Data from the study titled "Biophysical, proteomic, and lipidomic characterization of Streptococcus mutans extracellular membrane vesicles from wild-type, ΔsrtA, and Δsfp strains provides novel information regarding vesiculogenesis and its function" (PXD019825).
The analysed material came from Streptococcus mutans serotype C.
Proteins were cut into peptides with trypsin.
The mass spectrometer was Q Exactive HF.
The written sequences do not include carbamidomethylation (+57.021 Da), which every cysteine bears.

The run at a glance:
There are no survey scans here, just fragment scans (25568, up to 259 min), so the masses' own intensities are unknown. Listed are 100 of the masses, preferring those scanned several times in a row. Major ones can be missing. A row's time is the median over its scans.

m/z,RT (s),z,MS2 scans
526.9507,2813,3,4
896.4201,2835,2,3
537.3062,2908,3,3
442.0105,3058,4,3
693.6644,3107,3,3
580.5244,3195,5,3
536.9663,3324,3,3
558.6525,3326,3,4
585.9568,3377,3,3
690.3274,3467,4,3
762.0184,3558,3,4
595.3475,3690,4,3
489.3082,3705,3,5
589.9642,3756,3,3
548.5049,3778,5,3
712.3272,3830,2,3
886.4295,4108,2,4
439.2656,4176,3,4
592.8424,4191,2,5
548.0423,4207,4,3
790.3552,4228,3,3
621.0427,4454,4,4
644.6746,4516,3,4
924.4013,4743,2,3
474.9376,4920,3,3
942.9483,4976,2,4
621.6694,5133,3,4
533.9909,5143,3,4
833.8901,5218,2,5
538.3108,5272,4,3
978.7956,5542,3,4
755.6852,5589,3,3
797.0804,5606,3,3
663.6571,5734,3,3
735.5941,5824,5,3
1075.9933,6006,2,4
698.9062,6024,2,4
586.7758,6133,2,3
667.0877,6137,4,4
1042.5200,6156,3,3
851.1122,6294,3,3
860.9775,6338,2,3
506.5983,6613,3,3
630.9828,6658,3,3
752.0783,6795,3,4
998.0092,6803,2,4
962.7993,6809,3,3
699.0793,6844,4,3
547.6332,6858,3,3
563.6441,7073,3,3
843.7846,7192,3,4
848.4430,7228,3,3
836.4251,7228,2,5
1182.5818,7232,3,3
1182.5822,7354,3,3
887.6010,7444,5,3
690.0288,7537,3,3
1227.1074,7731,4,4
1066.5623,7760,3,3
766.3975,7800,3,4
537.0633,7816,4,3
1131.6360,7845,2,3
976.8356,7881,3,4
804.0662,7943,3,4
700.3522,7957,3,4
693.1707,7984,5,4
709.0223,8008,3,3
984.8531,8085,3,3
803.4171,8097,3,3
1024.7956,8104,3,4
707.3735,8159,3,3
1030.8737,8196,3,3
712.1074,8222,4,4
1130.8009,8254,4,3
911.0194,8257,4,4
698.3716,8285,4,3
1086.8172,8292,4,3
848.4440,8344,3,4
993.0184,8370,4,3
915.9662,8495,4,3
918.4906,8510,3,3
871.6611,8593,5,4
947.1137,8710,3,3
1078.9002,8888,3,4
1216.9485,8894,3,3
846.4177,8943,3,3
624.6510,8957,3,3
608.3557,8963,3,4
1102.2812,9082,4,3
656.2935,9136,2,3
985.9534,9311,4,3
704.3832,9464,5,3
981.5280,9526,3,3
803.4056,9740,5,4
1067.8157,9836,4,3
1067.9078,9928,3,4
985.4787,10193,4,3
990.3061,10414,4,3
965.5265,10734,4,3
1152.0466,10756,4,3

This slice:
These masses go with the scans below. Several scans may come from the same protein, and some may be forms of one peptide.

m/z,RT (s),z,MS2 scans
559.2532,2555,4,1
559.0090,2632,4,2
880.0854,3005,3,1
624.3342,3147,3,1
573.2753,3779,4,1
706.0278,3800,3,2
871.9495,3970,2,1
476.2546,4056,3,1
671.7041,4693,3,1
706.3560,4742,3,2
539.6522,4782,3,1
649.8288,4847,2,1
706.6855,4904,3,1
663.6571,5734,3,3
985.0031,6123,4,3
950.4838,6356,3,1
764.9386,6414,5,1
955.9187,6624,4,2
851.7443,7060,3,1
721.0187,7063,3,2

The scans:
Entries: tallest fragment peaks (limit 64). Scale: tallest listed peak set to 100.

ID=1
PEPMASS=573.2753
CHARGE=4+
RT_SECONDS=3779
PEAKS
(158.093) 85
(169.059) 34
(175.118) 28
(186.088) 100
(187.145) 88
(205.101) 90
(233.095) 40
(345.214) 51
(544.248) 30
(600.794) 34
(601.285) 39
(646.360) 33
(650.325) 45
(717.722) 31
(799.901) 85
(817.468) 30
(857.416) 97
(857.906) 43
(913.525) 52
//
First choice: NAIYDN(deam)GNKVLSYYGNDGRR
P(correct): 0.90
Not ruled out: none
Ion assignments:
175.118 y1
544.248 y9(2+)
600.794 y10(2+)
650.325 y11(2+)
799.901 y14(2+)
857.416 y15(2+)
186.088 b2
169.059 b2-17
158.093 a2

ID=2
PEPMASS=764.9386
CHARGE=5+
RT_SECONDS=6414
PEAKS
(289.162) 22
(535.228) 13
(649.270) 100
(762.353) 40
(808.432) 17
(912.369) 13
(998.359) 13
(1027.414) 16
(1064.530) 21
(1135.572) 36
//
First choice: AANDHLSILEAWSYNDTPYLHDDGDNMINMDNR
P(correct): 0.60
Not ruled out: none
Ion assignments:
289.162 y2
535.228 y4
649.270 y5
762.353 y6
1064.530 b10
1135.572 b11

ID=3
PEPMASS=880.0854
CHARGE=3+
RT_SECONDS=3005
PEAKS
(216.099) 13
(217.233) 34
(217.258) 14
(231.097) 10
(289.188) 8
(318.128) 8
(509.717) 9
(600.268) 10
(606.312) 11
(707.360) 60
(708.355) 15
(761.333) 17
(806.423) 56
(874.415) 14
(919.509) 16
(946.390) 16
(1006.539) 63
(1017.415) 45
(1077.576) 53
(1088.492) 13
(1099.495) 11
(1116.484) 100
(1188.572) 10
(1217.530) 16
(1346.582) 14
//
First choice: DSTDDRQQAVTESQASLVTTSEAAK
P(correct): 0.99
Not ruled out: none
Ion assignments:
289.188 y3
606.312 y6
707.360 y7
806.423 y8
919.509 y9
1006.539 y10
1077.576 y11
946.390 b8
1017.415 b9
1116.484 b10
1217.530 b11
1346.582 b12
600.268 b11-18(2+)
1088.492 a10
874.415 precursor-17(3+)
216.099 internal SQ
231.097 internal TE
318.128 internal TES

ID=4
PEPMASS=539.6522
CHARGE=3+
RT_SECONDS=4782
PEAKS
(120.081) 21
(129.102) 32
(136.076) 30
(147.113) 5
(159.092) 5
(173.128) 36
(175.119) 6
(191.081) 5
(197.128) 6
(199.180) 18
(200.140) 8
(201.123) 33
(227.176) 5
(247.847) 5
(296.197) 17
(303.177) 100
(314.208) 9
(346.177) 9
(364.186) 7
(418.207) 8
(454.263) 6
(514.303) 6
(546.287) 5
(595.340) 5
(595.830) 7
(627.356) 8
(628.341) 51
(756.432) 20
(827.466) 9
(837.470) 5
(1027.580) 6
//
First choice: LSLLYSLAKPLN(deam)QR
P(correct): 0.98
Not ruled out: none
Ion assignments:
175.119 y1
303.177 y2
418.207 y3
628.341 y5
756.432 y6
827.466 y7
1027.580 y9
514.303 y9(2+)
595.830 y10(2+)
201.123 b2
314.208 b3
296.197 b3-18
173.128 a2
199.180 internal LL-28
200.140 internal AK
227.176 internal LL
346.177 internal LYS-18
364.186 internal LYS
454.263 internal KPLN(deam)
136.076 imm Y

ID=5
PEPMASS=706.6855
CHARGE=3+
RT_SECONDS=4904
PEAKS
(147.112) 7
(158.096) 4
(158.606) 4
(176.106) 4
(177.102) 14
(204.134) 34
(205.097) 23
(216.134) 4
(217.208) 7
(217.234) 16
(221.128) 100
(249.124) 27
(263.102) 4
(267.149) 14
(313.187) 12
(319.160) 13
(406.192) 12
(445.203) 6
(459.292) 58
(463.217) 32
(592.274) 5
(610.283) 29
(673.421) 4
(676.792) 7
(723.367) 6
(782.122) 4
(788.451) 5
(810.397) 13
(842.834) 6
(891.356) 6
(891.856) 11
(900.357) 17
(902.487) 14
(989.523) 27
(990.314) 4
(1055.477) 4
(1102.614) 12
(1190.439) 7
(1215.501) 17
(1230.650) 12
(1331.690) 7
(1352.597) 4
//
First choice: TFFFDETGALSNN(deam)TLPSKK
P(correct): 0.95
Not ruled out: none
Ion assignments:
147.112 y1
459.292 y4
673.421 y6
788.451 y7
902.487 y8
989.523 y9
1102.614 y10
1230.650 y12
1331.690 y13
249.124 b2
221.128 a2
216.134 internal SK
263.102 internal FD
313.187 internal PSK

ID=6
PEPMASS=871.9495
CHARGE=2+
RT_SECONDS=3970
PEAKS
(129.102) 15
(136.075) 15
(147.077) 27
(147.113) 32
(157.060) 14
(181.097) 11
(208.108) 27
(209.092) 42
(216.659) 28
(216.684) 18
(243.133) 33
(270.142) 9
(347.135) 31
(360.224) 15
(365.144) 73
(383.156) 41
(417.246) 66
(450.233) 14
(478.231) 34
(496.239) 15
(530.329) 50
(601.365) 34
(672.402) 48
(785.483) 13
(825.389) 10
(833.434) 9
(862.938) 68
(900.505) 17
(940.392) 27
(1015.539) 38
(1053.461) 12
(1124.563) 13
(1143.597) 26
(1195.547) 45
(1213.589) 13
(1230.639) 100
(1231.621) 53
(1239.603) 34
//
First choice: QPSSLSQDDIAALGNVK
P(correct): 0.99
Not ruled out: none
Ion assignments:
147.113 y1
360.224 y3
417.246 y4
530.329 y5
601.365 y6
672.402 y7
785.483 y8
900.505 y9
1015.539 y10
1143.597 y11
1230.639 y12
129.102 y1-18
208.108 b2-18
209.092 b2-17
383.156 b4-17
496.239 b5-17
940.392 b9-18
1195.547 b12-18
862.938 precursor-18(2+)

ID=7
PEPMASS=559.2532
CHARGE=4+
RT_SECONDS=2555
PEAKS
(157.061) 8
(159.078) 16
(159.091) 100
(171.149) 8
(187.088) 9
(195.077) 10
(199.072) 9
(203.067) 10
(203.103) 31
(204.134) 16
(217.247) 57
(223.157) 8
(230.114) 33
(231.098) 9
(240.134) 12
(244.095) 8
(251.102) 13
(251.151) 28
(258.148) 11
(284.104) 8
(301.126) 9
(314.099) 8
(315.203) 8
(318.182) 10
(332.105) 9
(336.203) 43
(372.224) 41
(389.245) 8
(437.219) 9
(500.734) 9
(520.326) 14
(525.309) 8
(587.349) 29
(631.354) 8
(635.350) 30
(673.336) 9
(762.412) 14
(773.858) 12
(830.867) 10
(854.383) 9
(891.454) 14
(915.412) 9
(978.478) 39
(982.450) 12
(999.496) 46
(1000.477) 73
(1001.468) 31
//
First choice: TQSAWNSDSEKPFDDHLQ(deam)K
P(correct): 0.60
Not ruled out: none
Ion assignments:
389.245 y3
1000.477 y8
500.734 y8(2+)
773.858 y13(2+)
830.867 y14(2+)
230.114 b2
258.148 y2-18
982.450 y8-18
915.412 y15-17(2+)
159.091 imm W

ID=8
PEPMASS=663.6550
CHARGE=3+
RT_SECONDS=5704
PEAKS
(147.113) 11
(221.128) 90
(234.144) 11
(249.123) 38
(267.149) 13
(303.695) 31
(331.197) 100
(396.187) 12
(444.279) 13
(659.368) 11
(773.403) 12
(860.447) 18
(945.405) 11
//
Compared with scan 5, the neutral mass is about 129.09 Da lighter. Shared peaks include scan 5's b2 and y1. Shifted by that mass: that scan's y7 to 659.368 (y6 here), y8 to 773.403 (y7 here), y9 to 860.447 (y8 here).
First choice: TFFFDETGALSNNTLPSK
P(correct): 0.99
Not ruled out: none
Ion assignments:
147.113 y1
234.144 y2
331.197 y3
444.279 y4
659.368 y6
773.403 y7
860.447 y8
249.123 b2
396.187 b3
945.405 b8
221.128 a2

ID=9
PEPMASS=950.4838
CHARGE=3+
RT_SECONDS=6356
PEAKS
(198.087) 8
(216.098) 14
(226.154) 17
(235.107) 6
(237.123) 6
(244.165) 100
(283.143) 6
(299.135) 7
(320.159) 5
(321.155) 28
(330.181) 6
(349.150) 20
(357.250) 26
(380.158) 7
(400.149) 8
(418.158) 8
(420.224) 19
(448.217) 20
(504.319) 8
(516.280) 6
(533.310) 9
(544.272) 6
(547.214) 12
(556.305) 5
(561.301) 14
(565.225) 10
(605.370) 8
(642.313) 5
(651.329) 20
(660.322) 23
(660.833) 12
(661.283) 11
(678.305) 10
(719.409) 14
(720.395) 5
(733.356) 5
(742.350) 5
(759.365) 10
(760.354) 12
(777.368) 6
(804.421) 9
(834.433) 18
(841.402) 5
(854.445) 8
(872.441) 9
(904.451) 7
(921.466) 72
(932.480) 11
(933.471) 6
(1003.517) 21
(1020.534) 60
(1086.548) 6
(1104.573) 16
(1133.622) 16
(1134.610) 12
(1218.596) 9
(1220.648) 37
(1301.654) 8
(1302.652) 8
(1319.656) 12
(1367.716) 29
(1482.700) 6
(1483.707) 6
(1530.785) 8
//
First choice: GAGYVLKDQATNTYFSLVSDNTFLPK
P(correct): 0.99
Not ruled out: none
Ion assignments:
244.165 y2
357.250 y3
504.319 y4
605.370 y5
719.409 y6
834.433 y7
921.466 y8
1020.534 y9
1133.622 y10
1220.648 y11
1367.716 y12
1530.785 y13
349.150 b4
448.217 b5
561.301 b6
804.421 b8
932.480 b9
1003.517 b10
1104.573 b11
1218.596 b12
1319.656 b13
226.154 y2-18
1086.548 b11-18
544.272 b11-17(2+)
1301.654 b13-18
651.329 b13-18(2+)
733.356 b14-17(2+)
321.155 a4
420.224 a5
533.310 a6
198.087 internal TN-18
216.098 internal TN
235.107 internal FS
320.159 internal GYV
418.158 internal SDNT
1302.652 b13-18 13C

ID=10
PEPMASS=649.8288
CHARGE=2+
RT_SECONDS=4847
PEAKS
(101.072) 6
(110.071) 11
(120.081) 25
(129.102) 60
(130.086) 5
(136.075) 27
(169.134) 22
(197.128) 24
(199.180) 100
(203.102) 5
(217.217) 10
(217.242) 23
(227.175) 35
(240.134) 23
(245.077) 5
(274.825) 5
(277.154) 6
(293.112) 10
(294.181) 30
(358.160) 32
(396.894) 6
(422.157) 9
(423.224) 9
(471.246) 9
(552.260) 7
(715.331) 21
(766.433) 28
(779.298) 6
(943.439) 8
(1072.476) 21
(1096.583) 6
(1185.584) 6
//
First choice: ILEDIYEEKF
P(correct): 0.99
Not ruled out: none
Ion assignments:
294.181 y2
423.224 y3
552.260 y4
715.331 y5
943.439 y7
1072.476 y8
1185.584 y9
227.175 b2
471.246 b4
277.154 y2-17
199.180 a2
245.077 internal ED
293.112 internal YE
358.160 internal LED
422.157 internal YEE
120.081 imm F
136.075 imm Y

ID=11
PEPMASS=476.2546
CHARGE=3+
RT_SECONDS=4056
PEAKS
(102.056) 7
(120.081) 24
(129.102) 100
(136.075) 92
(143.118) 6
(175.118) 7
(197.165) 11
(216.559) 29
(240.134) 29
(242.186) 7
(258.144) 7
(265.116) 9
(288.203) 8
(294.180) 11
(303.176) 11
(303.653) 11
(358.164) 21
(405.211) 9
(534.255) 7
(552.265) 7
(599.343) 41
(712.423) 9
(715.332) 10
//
Relative to scan 10, this peptide measures about 128.10 Da heavier. The peaks in common include that scan's y2, y4 and y5. Shifted by that mass: scan 10's b4 to 599.343 (b5 here).
First choice: KILEDIYEEKF
P(correct): 0.99
Not ruled out: none
Ion assignments:
294.180 y2
552.265 y4
715.332 y5
358.164 y5(2+)
242.186 b2
599.343 b5
712.423 b6
405.211 y3-18
534.255 y4-18
240.134 internal EK-18
258.144 internal EK
102.056 imm E
120.081 imm F
136.075 imm Y

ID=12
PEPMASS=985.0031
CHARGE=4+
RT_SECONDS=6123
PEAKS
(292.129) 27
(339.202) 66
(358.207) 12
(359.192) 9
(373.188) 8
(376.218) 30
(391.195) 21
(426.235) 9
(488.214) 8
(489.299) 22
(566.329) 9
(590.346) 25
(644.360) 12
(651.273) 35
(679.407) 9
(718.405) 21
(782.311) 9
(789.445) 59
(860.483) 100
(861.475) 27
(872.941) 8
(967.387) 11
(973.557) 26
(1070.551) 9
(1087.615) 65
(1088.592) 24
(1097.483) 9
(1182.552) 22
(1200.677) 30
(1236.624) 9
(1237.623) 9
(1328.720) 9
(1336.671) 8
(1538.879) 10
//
First choice: QYVNYMNAQLGIHQTYNTATSPLQLNLAAQTIQTK
P(correct): 0.90
Not ruled out: none
Ion assignments:
376.218 y3
489.299 y4
590.346 y5
718.405 y6
789.445 y7
860.483 y8
973.557 y9
1087.615 y10
1200.677 y11
1328.720 y12
1538.879 y14
1088.592 y20(2+)
292.129 b2
391.195 b3
358.207 y3-18
359.192 y3-17
373.188 b3-18
488.214 b4-17
651.273 b5-17
782.311 b6-17
967.387 b8-17
1097.483 b19-17(2+)
339.202 internal PLQ
426.235 internal SPLQ
566.329 internal PLQLN
679.407 internal PLQLNL

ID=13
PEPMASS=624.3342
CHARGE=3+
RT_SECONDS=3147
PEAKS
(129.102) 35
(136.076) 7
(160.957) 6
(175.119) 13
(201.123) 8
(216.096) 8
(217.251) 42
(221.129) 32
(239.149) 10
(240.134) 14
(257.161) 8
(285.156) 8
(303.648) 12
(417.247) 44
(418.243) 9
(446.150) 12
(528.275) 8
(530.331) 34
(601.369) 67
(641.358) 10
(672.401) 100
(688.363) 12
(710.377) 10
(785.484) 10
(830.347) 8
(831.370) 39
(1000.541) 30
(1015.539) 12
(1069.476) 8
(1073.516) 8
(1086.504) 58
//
Compared with scan 6, the neutral mass is about 128.10 Da heavier. Recurring here: scan 6's y4, y5, y6, y7, y8 and y10.
First choice: KQPSSLSQDDIAALGNVK
P(correct): 0.99
Not ruled out: none
Ion assignments:
417.247 y4
530.331 y5
601.369 y6
672.401 y7
785.484 y8
1015.539 y10
257.161 b2
221.129 b4(2+)
528.275 b5
641.358 b6
1086.504 b10
129.102 y1-18
239.149 b2-18
240.134 b2-17
710.377 b7-18
1069.476 b10-17
201.123 internal SL
216.096 internal SQ
285.156 internal LGN
446.150 internal SQDD

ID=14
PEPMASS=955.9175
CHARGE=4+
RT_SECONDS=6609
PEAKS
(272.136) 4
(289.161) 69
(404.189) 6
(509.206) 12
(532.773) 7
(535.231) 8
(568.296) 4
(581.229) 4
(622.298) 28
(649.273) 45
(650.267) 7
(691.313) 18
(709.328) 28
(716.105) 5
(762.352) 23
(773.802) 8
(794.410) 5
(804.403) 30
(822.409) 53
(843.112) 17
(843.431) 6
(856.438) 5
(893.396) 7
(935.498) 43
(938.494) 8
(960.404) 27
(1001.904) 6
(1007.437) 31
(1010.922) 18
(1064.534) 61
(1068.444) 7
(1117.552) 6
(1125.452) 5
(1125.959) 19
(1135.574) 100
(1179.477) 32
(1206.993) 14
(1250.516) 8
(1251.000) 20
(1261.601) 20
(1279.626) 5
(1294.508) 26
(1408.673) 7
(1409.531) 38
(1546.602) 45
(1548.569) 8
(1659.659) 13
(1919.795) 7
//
First choice: AANDHLSILEAWSYNDTPYLHDDGDNMINMDNR
P(correct): 0.99
Not ruled out: none
Ion assignments:
289.161 y2
404.189 y3
535.231 y4
649.273 y5
762.352 y6
893.396 y7
1007.437 y8
1179.477 y10
1294.508 y11
1409.531 y12
1546.602 y13
773.802 y13(2+)
1659.659 y14
1919.795 y16
960.404 y16(2+)
1010.922 y17(2+)
1068.444 y18(2+)
1125.452 y19(2+)
1206.993 y20(2+)
1250.516 y21(2+)
509.206 b5
622.298 b6
709.328 b7
822.409 b8
935.498 b9
1064.534 b10
532.773 b10(2+)
1135.574 b11
568.296 b11(2+)
1408.673 b13
272.136 y2-17
1001.904 y17-18(2+)
691.313 b7-18
804.403 b8-18
1117.552 b11-18
794.410 a8

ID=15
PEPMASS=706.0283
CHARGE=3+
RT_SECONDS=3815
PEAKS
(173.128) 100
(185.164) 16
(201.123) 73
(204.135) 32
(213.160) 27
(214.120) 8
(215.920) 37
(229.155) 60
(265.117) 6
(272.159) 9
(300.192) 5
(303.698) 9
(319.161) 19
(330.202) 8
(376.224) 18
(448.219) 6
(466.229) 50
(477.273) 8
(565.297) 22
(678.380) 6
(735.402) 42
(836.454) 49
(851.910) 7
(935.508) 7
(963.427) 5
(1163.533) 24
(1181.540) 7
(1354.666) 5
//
First choice: SLVNPNHGTSSSVTGLVFDGK
P(correct): 0.99
Not ruled out: none
Ion assignments:
204.135 y2
319.161 y3
466.229 y4
565.297 y5
678.380 y6
735.402 y7
836.454 y8
935.508 y9
1354.666 y14
851.910 y17(2+)
201.123 b2
300.192 b3
1181.540 b12
448.219 y4-18
1163.533 b12-18
173.128 a2
185.164 internal LV-28
213.160 internal LV
214.120 internal VN
272.159 internal TGL

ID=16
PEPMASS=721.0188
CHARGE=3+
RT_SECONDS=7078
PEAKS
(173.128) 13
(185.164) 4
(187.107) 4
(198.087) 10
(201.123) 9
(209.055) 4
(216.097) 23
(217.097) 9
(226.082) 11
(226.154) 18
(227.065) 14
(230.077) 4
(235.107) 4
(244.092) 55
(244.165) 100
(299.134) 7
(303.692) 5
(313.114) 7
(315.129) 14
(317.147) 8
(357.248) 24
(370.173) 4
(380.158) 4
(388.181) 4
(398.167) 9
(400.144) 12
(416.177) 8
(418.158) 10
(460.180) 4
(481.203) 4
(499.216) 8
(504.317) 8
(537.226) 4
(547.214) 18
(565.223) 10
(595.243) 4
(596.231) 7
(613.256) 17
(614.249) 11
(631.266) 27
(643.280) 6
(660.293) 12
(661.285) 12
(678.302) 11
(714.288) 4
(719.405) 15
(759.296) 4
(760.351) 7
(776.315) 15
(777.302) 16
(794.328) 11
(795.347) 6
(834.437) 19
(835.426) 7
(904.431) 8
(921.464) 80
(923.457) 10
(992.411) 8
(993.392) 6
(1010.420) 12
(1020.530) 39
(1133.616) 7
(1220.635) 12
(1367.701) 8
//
Against scan 9, this peptide measures about 688.39 Da lighter. Recurring here: scan 9's y2, y3, y4, y6, y7, y8, y9 and y10. Shifted by that mass: scan 9's b9 to 244.092 (b2 here), b10 to 315.129 (b3 here), b11 to 416.177 (b4 here), b13 to 631.266 (b6 here).
First choice: DQATNTYFSLVSDNTFLPK
P(correct): 0.99
Not ruled out: none
Ion assignments:
244.165 y2
357.248 y3
504.317 y4
719.405 y6
834.437 y7
921.464 y8
1020.530 y9
1133.616 y10
244.092 b2
315.129 b3
416.177 b4
631.266 b6
794.328 b7
226.154 y2-18
904.431 y8-17
226.082 b2-18
227.065 b2-17
398.167 b4-18
613.256 b6-18
776.315 b7-18
777.302 b7-17
1010.420 b9-18
216.097 a2
388.181 a4
173.128 internal SL-28
187.107 internal VS
201.123 internal SL
217.097 internal FS-18
230.077 internal DN
235.107 internal FS
299.134 internal TNT-18
317.147 internal TNT
418.158 internal SDNT
499.216 internal TYFS

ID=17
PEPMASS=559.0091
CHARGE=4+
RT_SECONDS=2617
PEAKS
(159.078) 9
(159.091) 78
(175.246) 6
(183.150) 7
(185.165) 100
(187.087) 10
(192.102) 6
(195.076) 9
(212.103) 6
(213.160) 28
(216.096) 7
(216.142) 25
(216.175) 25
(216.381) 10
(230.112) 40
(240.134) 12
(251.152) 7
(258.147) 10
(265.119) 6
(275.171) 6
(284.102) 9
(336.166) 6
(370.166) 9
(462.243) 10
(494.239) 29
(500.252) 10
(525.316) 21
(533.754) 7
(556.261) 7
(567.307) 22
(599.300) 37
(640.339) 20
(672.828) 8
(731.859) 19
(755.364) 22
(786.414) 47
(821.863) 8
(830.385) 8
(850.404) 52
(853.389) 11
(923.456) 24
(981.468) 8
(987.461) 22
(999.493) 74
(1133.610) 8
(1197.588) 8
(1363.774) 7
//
First choice: TQSAWNSDSEKPFDDHLQK
P(correct): 0.90
Not ruled out: none
Ion assignments:
275.171 y2
525.316 y4
640.339 y5
755.364 y6
999.493 y8
500.252 y8(2+)
830.385 y14(2+)
230.112 b2
258.147 y2-17
981.468 y8-18
821.863 y14-17(2+)
212.103 b2-18
370.166 b4-18
556.261 b5-18
494.239 internal DHLQ
159.091 imm W

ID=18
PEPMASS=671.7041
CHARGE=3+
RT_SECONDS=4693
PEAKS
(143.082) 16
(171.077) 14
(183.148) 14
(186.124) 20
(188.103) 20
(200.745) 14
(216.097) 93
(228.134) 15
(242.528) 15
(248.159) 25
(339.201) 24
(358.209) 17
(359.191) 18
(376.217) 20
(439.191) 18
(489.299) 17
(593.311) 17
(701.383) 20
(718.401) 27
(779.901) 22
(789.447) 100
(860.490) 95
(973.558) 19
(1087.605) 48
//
Against scan 12, this peptide measures about 1923.89 Da lighter. Shared peaks include scan 12's y3, y4, y6, y7, y8, y9 and y10.
First choice: NTATSPLQLNLAAQTIQTK
P(correct): 0.99
Not ruled out: none
Ion assignments:
248.159 y2
376.217 y3
489.299 y4
718.401 y6
789.447 y7
860.490 y8
973.558 y9
1087.605 y10
216.097 b2
358.209 y3-18
359.191 y3-17
701.383 y6-17
188.103 a2
143.082 internal AA
228.134 internal LN
339.201 internal PLQ

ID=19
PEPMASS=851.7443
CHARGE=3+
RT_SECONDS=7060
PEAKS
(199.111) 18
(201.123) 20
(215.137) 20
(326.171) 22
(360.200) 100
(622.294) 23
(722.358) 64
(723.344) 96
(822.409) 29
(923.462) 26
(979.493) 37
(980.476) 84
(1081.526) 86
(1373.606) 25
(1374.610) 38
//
First choice: GEWFLFDHNGVAVTGTVTFN(deam)GQR
P(correct): 0.90
Not ruled out: none
Ion assignments:
360.200 y3
622.294 y5
723.344 y6
822.409 y7
923.462 y8
980.476 y9
1081.526 y10
1373.606 b12
201.123 internal VT
1374.610 b12 13C

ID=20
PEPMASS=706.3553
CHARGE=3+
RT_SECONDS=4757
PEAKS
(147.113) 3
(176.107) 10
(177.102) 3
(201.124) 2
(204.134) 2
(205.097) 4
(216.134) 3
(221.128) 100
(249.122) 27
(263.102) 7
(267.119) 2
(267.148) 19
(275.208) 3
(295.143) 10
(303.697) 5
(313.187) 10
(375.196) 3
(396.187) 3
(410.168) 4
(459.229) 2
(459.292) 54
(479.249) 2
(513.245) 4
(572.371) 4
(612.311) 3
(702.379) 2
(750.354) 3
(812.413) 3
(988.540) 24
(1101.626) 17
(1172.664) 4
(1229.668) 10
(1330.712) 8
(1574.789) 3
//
Against scan 5, this peptide measures about 0.99 Da lighter. Recurring here: that scan's b2, y1 and y4. Shifted by that mass: scan 5's y9 to 988.540, y10 to 1101.626, y12 to 1229.668, y13 to 1330.712.
First choice: TFFFDETGALSNNTLPSKK
P(correct): 0.99
Not ruled out: none
Ion assignments:
147.113 y1
275.208 y2
459.292 y4
572.371 y5
988.540 y9
1101.626 y10
1172.664 y11
1229.668 y12
1330.712 y13
1574.789 y15
249.122 b2
396.187 b3
221.128 a2
201.124 internal LS
216.134 internal SK
263.102 internal FD
267.148 internal FF-28
295.143 internal FF
313.187 internal PSK
410.168 internal FFD

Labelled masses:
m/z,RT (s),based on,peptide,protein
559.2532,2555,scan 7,TQSAWNSDSEKPFDDHLQ(deam)K (uncertain),"gtfC, if the peptide is right"
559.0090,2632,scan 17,TQSAWNSDSEKPFDDHLQK,gtfC
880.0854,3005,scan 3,DSTDDRQQAVTESQASLVTTSEAAK,gtfC
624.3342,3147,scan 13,KQPSSLSQDDIAALGNVK,gtfC
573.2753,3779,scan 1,NAIYDN(deam)GNKVLSYYGNDGRR,gtfC
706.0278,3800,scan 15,SLVNPNHGTSSSVTGLVFDGK,gtfC
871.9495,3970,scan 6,QPSSLSQDDIAALGNVK,gtfC
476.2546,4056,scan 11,KILEDIYEEKF,Histidine phosphatase family protein (A0A0A8K891)
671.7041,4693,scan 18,NTATSPLQLNLAAQTIQTK,gtfC
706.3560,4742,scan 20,TFFFDETGALSNNTLPSKK,gtfC
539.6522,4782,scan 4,LSLLYSLAKPLN(deam)QR,gtfC
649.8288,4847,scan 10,ILEDIYEEKF,Histidine phosphatase family protein (A0A0A8K891)
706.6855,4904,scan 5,TFFFDETGALSNN(deam)TLPSKK,gtfC
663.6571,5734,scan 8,TFFFDETGALSNNTLPSK,gtfC
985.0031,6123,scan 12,QYVNYMNAQLGIHQTYNTATSPLQLNLAAQTIQTK,gtfC
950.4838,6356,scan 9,GAGYVLKDQATNTYFSLVSDNTFLPK,gtfC
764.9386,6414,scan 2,AANDHLSILEAWSYNDTPYLHDDGDNMINMDNR (uncertain),"gtfC, if the peptide is right"
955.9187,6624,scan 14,AANDHLSILEAWSYNDTPYLHDDGDNMINMDNR,gtfC
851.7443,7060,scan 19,GEWFLFDHNGVAVTGTVTFN(deam)GQR,gtfC
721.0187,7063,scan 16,DQATNTYFSLVSDNTFLPK,gtfC

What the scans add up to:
- Scans 1, 3, 4, 5, 6, 8, 9, 12, 13, 14, 15, 16, 17, 18, 19 and 20: 15 peptides of Glucosyltransferase-SI (gtfC, P13470). These scans cover residues 39-63, 168-185, 215-233, 308-342, 366-384, 506-538, 541-554, 1057-1103, 1158-1177 and 1251-1273 of its 1455 residues. Scans 2 and 7 may belong here too.
- Scans 10 and 11: 2 peptides of Histidine phosphatase family protein (IGS65_008010, A0A0A8K891). These scans cover residues 226-236 of its 236 residues.